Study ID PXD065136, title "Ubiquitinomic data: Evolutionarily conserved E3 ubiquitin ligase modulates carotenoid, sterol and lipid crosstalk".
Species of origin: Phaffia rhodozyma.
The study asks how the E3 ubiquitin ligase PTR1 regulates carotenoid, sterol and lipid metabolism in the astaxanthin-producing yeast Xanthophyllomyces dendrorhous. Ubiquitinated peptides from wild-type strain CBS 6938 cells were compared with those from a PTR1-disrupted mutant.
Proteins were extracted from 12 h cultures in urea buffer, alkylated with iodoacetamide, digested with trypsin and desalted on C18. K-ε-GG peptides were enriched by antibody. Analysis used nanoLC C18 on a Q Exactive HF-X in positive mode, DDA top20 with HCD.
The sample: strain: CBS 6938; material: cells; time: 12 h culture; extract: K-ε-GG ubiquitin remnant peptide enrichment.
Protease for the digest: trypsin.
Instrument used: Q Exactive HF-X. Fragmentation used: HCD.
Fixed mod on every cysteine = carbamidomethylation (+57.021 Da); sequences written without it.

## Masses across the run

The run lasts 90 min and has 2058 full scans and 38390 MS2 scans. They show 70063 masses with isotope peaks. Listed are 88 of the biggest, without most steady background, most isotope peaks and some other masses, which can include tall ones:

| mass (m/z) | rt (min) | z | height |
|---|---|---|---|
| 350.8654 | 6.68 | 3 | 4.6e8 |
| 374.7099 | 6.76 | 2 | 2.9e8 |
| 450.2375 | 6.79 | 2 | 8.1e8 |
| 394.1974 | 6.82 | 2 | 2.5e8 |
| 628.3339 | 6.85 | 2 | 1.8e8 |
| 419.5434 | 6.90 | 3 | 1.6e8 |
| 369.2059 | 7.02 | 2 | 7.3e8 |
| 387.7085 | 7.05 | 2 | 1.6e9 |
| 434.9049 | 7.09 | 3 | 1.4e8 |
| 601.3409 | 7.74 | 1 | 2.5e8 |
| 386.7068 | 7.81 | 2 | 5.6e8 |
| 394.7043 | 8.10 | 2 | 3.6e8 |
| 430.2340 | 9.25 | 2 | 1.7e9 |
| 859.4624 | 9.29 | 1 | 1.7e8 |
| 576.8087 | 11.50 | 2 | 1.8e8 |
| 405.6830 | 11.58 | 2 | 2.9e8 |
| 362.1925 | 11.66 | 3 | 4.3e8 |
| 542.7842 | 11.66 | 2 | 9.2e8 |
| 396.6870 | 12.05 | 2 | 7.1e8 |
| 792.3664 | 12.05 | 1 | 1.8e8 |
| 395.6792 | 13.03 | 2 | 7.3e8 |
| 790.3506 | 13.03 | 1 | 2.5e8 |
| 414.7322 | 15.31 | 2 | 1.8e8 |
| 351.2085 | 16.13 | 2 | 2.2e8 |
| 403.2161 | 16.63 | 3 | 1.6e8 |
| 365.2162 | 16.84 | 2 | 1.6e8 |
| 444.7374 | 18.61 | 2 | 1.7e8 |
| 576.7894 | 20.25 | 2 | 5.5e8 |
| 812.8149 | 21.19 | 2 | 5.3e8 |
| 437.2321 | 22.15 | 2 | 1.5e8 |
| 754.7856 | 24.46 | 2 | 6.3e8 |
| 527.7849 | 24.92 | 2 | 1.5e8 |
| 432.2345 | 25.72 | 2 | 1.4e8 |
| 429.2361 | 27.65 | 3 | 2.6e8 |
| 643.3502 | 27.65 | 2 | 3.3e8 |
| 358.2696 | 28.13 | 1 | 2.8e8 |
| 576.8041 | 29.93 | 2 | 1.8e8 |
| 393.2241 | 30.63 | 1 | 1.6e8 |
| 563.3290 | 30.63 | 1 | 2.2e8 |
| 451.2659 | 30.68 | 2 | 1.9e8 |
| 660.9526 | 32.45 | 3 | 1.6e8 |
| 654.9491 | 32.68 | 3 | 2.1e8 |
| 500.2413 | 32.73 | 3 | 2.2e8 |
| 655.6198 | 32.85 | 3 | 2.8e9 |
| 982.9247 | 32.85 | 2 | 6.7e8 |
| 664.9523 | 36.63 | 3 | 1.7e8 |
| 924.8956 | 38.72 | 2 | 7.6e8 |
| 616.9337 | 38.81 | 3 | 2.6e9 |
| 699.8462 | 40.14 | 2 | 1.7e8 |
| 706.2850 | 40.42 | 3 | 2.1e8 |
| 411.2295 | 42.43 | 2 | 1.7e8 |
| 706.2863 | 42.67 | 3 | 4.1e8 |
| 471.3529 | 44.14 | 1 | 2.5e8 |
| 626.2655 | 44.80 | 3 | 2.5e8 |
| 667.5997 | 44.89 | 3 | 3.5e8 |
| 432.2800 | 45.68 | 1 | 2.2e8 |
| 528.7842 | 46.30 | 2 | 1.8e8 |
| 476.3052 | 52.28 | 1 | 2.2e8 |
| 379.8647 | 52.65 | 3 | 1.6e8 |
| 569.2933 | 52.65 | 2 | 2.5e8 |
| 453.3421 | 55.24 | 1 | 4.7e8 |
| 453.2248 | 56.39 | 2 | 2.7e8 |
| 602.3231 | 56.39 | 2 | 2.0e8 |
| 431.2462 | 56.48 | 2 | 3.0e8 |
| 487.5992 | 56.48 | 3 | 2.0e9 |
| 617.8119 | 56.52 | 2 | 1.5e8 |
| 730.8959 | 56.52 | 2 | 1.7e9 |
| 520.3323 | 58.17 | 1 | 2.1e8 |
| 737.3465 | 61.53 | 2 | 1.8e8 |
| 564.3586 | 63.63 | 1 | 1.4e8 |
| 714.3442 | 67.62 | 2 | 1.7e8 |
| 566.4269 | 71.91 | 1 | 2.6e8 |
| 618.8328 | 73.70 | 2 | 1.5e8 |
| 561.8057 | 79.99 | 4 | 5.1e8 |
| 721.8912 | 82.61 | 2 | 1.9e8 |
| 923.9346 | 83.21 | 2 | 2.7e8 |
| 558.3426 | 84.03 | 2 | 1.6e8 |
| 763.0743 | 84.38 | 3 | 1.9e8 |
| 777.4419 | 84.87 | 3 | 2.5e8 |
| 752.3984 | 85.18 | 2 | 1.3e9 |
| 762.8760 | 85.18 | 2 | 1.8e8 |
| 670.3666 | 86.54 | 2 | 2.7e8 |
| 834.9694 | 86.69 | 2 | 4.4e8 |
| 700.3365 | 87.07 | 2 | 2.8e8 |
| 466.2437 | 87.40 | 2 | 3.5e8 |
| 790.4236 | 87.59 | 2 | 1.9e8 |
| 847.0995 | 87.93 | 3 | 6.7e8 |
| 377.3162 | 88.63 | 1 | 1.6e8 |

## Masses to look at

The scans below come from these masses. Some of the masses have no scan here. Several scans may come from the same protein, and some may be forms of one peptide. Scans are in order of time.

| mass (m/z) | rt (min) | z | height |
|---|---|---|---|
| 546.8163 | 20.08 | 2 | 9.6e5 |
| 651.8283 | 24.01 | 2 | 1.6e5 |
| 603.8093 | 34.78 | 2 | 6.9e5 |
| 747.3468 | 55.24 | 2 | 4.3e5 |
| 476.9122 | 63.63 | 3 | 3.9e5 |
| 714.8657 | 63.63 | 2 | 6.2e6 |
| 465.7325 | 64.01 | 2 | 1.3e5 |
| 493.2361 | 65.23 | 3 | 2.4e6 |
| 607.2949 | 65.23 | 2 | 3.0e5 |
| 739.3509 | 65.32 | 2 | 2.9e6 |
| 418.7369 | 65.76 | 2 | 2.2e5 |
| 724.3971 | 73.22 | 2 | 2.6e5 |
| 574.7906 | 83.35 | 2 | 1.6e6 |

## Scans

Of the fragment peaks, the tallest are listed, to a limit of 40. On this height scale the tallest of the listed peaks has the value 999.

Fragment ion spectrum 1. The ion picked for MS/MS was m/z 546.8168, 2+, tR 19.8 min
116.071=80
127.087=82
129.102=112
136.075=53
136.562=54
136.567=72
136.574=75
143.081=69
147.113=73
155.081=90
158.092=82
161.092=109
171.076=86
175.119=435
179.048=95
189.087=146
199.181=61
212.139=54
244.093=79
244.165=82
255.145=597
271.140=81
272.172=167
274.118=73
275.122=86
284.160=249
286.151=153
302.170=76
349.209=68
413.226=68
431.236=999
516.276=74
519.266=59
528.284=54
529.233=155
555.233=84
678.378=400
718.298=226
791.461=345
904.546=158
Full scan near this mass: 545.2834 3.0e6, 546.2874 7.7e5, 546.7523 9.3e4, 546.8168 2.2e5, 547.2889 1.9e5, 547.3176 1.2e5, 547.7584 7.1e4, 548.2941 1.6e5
Assignments: 129.102 y1-H2O, 147.113 y1, 161.092 a2, 171.076 b2-H2O, 189.087 b2, 284.160 b3-H2O, 302.170 b3, 349.209 y3, 678.378 y5, 791.461 y6, 904.546 y7
Proposed peptides:
- STLLSK(+114.04)TTK - very high, 99%

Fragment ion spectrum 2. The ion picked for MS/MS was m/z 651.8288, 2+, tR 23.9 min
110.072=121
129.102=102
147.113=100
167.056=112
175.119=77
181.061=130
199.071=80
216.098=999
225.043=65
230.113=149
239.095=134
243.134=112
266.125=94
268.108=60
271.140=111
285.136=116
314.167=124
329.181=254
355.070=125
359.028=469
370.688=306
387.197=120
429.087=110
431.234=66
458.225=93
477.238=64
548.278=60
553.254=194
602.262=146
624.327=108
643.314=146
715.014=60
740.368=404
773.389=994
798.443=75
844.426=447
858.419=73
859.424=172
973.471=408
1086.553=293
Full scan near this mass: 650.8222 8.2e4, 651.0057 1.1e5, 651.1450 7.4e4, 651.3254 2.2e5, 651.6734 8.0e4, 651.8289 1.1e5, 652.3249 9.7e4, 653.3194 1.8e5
Assignments: 175.119 y1, 199.071 b2-NH3, 216.098 b2, 243.134 int LE, 329.181 b3, 387.197 y7 2+, 458.225 b4, 477.238 y4, 548.278 y5, 773.389 y7, 844.426 y8, 973.471 y9, 1086.553 y10
Proposed peptides:
- SQLEAPQATNSR at M+1 - very high, 99%

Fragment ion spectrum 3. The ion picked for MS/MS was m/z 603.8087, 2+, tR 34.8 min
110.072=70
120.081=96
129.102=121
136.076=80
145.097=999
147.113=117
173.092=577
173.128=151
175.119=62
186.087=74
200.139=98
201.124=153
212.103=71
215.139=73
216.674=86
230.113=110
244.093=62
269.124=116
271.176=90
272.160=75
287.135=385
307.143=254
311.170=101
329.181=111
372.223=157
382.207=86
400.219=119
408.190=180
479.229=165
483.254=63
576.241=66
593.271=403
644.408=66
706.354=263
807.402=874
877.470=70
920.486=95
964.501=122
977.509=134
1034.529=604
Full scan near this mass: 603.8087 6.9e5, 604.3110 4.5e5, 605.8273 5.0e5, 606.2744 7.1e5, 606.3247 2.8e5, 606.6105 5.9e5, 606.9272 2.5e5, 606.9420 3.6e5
Assignments: 129.102 y1-H2O, 145.097 a2, 147.113 y1, 173.092 b2, 186.087 int NA, 212.103 b3-H2O, 215.139 int IT, 230.113 b3, 269.124 b4-H2O, 272.160 int GIT, 287.135 b4, 307.143 y2, 311.170 int TIN-H2O, 329.181 int TIN, 372.223 a5, 382.207 b5-H2O, 400.219 b5, 408.190 y3, 479.229 y4, 483.254 b6-H2O, 576.241 y5-NH3, 593.271 y5, 706.354 y6, 807.402 y7, 920.486 y8, 977.509 y9, 1034.529 y10
Proposed peptides:
- TAGGITINATCK - very high, 99%

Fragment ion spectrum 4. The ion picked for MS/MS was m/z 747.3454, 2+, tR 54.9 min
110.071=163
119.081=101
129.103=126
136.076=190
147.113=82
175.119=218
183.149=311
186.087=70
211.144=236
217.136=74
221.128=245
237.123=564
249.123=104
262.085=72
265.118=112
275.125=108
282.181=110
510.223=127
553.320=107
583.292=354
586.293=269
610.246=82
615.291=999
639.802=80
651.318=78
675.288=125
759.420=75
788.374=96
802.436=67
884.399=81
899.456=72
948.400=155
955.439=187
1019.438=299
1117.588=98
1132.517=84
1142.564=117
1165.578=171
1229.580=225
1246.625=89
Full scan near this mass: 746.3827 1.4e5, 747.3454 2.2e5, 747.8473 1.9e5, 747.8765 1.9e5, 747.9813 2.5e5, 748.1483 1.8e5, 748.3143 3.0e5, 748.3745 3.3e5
Assignments: 110.071 immonium H, 136.076 immonium Y, 175.119 y1, 183.149 int PL-CO, 211.144 int PL, 237.123 a2, 265.118 b2, 282.181 int PLA, 510.223 y8 2+, 583.292 y10-CH4SO 2+, 615.291 y10 2+, 675.288 y5, 788.374 y6, 884.399 y7-CH4SO, 948.400 y7, 955.439 y8-CH4SO, 1019.438 y8, 1132.517 y9, 1165.578 y10-CH4SO, 1229.580 y10
Proposed peptides:
- TYPLACLSM(+15.99)HER - very high, 99%

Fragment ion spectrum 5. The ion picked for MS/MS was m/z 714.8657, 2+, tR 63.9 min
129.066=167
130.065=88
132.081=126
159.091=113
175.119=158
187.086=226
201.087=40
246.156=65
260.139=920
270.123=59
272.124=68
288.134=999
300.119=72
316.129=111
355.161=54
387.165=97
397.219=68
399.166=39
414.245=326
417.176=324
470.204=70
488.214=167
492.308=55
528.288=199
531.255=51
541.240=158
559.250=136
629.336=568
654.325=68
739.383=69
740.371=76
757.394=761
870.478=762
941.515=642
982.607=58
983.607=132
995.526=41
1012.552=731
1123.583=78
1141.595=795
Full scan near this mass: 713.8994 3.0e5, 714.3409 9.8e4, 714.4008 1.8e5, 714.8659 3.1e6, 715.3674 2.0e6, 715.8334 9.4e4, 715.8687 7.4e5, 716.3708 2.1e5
Assignments: 159.091 immonium W, 175.119 y1, 201.087 int EA, 246.156 y2, 260.139 a2, 270.123 b2-H2O, 272.124 int EAA, 288.134 b2, 316.129 int WE, 387.165 int WEA, 397.219 y4-NH3, 399.166 b3-H2O, 414.245 y4, 417.176 b3, 470.204 b4-H2O, 488.214 b4, 528.288 y5, 531.255 a5, 541.240 b5-H2O, 559.250 b5, 629.336 y6, 654.325 b6-H2O, 739.383 y7-H2O, 740.371 y7-NH3, 757.394 y7, 870.478 y8, 941.515 y9, 995.526 y10-NH3, 1012.552 y10, 1123.583 y11-H2O, 1141.595 y11
Proposed peptides:
- TWEAALQTNPAAR - very high, 99%

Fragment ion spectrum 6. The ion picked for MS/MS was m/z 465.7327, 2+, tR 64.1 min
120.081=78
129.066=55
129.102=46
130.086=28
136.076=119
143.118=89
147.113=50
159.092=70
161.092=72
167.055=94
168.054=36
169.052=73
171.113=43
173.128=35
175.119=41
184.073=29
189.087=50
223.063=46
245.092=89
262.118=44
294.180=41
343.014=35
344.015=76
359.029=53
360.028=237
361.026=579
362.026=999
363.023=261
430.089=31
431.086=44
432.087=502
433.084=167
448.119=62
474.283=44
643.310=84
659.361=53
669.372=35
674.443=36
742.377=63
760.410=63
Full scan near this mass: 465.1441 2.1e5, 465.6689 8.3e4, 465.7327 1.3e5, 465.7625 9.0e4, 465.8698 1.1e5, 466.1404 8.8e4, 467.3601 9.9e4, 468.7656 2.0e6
Assignments: 120.081 immonium F, 129.102 y1-H2O, 130.086 y1-NH3, 136.076 immonium Y, 147.113 y1, 161.092 a2, 189.087 b2, 294.180 y2, 643.310 y5, 742.377 y6
Proposed peptides:
- TSVADYFK - high, 90%

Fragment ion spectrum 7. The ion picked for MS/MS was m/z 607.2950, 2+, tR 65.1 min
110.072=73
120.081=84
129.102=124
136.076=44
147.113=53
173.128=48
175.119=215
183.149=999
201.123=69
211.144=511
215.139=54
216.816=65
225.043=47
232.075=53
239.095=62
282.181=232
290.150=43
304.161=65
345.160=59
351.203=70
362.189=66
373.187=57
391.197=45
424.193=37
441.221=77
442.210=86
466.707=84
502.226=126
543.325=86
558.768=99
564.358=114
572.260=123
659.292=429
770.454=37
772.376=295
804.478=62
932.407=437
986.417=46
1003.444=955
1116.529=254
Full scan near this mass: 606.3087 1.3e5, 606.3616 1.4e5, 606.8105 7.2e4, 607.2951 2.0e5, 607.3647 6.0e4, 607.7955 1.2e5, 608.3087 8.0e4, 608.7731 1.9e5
Assignments: 110.072 immonium H, 173.128 int LS-CO, 175.119 y1, 183.149 a2, 201.123 int LS, 211.144 b2, 232.075 int AC, 282.181 b3, 304.161 y2, 345.160 int LAC, 441.221 y3, 442.210 b4, 466.707 y7 2+, 502.226 y8 2+, 558.768 y9 2+, 572.260 y4, 659.292 y5, 772.376 y6, 932.407 y7, 986.417 y8-NH3, 1003.444 y8, 1116.529 y9
Proposed peptides:
- PLACLSMHER - very high, 99%

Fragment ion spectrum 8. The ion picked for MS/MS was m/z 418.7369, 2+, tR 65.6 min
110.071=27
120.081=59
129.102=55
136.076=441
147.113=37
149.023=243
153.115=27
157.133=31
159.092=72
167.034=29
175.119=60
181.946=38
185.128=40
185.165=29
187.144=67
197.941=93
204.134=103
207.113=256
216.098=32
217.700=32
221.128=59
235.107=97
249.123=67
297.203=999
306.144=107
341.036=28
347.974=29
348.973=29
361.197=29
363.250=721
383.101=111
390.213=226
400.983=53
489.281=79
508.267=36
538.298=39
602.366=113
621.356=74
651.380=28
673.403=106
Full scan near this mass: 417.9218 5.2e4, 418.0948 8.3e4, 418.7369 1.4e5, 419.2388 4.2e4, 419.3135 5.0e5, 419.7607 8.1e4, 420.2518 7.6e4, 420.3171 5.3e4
Assignments: 129.102 y1-H2O, 136.076 immonium Y, 147.113 y1, 159.092 immonium W, 204.134 y2, 207.113 a2, 235.107 b2, 390.213 y3, 489.281 y4, 602.366 y5, 673.403 y6
Proposed peptides:
- YALVWGK - very high, 99%

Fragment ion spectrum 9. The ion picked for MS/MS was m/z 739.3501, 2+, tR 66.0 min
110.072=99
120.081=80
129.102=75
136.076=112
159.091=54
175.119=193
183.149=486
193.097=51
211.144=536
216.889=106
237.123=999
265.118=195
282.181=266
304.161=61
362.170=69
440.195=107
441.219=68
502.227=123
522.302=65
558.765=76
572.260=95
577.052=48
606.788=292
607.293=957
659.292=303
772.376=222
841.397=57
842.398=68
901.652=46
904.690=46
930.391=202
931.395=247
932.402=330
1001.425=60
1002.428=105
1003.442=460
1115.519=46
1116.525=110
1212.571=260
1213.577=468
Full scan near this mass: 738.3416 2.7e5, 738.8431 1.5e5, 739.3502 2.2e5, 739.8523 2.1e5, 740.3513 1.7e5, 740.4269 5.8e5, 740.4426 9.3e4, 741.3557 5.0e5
Relative to scan 4, the neutral mass is about 15.99 Da lighter. Shared peaks include scan 4's b2 and y1. Moved by the same mass, divided by the ion's charge: that scan's y5 to 659.292, y6 to 772.376, y7 to 932.402, y8 to 1003.442, y8 2+ to 502.227.
Assignments: 110.072 immonium H, 136.076 immonium Y, 175.119 y1, 183.149 int PL-CO, 211.144 int PL, 237.123 a2, 265.118 b2, 282.181 int PLA, 304.161 y2, 362.170 b3, 441.219 y3, 502.227 y8 2+, 558.765 y9 2+, 572.260 y4, 607.293 y10 2+, 659.292 y5, 772.376 y6, 932.402 y7, 1003.442 y8, 1116.525 y9, 1213.577 y10
Proposed peptides:
- TYPLACLSMHER - very high, 99%

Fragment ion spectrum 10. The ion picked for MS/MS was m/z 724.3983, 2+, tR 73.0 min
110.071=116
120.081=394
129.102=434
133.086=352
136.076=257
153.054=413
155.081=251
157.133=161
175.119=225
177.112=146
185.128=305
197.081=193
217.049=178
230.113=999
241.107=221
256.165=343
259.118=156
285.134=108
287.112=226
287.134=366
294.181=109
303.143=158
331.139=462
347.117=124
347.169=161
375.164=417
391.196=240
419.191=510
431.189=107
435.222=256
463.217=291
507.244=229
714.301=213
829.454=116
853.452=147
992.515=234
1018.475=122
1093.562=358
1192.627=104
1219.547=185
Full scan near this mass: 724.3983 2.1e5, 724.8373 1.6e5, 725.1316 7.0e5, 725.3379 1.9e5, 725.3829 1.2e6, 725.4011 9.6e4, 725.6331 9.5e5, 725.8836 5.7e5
Assignments: 136.076 immonium Y, 157.133 a2, 175.119 y1, 185.128 b2, 256.165 b3, 435.222 int AVTY, 829.454 y7, 992.515 y8, 1093.562 y9, 1192.627 y10
Proposed peptides:
- ALAVTYQQGLLDR - very high, 99%

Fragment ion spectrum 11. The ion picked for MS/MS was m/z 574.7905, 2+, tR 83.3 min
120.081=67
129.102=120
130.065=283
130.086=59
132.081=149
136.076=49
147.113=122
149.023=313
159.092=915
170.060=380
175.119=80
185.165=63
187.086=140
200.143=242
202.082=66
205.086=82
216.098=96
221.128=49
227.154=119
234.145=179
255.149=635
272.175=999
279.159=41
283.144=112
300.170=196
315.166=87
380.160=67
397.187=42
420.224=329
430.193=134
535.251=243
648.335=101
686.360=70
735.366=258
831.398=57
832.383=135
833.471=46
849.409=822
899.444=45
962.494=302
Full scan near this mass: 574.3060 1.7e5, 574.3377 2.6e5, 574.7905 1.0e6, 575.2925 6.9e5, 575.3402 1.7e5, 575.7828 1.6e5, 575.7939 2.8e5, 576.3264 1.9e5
Assignments: 129.102 y1-H2O, 130.086 y1-NH3, 147.113 y1, 159.092 immonium W, 202.082 int NS, 234.145 y2, 272.175 a2, 300.170 b2, 315.166 int LNS, 397.187 b3-NH3, 420.224 y3, 430.193 int NSLD, 535.251 y4, 648.335 y5, 735.366 y6, 831.398 y7-H2O, 832.383 y7-NH3, 849.409 y7, 962.494 y8
Proposed peptides:
- WLNSLDWSK - very high, 99%

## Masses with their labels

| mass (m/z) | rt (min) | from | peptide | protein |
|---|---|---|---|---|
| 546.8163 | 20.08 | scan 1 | STLLSK(+114.04)TTK | Developmentally regulated gtp-binding protein (A0A0F7SW38) |
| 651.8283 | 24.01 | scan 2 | SQLEAPQATNSR at M+1 | Manganese superoxide dismutase (A0A0F7SM69) |
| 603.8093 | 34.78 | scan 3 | TAGGITINATCK | Developmentally regulated gtp-binding protein (A0A0F7SW38) |
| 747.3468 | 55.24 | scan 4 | TYPLACLSM(+15.99)HER | Manganese superoxide dismutase (A0A0F7SM69) |
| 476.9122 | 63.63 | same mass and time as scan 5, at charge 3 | TWEAALQTNPAAR | Manganese superoxide dismutase (A0A0F7SM69) |
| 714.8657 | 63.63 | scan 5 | TWEAALQTNPAAR | Manganese superoxide dismutase (A0A0F7SM69) |
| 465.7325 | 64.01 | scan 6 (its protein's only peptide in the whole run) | TSVADYFK | Translation initiation factor 2C (EIF-2C) and related proteins (A0A0F7SSQ3) (rests on one peptide) |
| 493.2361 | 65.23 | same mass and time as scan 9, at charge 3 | TYPLACLSMHER | Manganese superoxide dismutase (A0A0F7SM69) |
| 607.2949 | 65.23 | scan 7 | PLACLSMHER | Manganese superoxide dismutase (A0A0F7SM69) |
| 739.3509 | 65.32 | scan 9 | TYPLACLSMHER | Manganese superoxide dismutase (A0A0F7SM69) |
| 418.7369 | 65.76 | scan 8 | YALVWGK | Developmentally regulated gtp-binding protein (A0A0F7SW38) |
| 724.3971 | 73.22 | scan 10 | ALAVTYQQGLLDR | Manganese superoxide dismutase (A0A0F7SM69) |
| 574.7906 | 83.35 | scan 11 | WLNSLDWSK | Manganese superoxide dismutase (A0A0F7SM69) |

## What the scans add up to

- Scans 1, 3 and 8: 3 peptides of Developmentally regulated gtp-binding protein (A0A0F7SW38, Phaffia rhodozyma). These scans cover residues 76-84, 183-194 and 332-338 of its 366 residues.
- Scans 2, 4, 5, 7, 9, 10 and 11: 6 peptides of Manganese superoxide dismutase (A0A0F7SM69, Phaffia rhodozyma). These scans cover residues 62-74, 219-243, 262-273 and 325-333 of its 412 residues.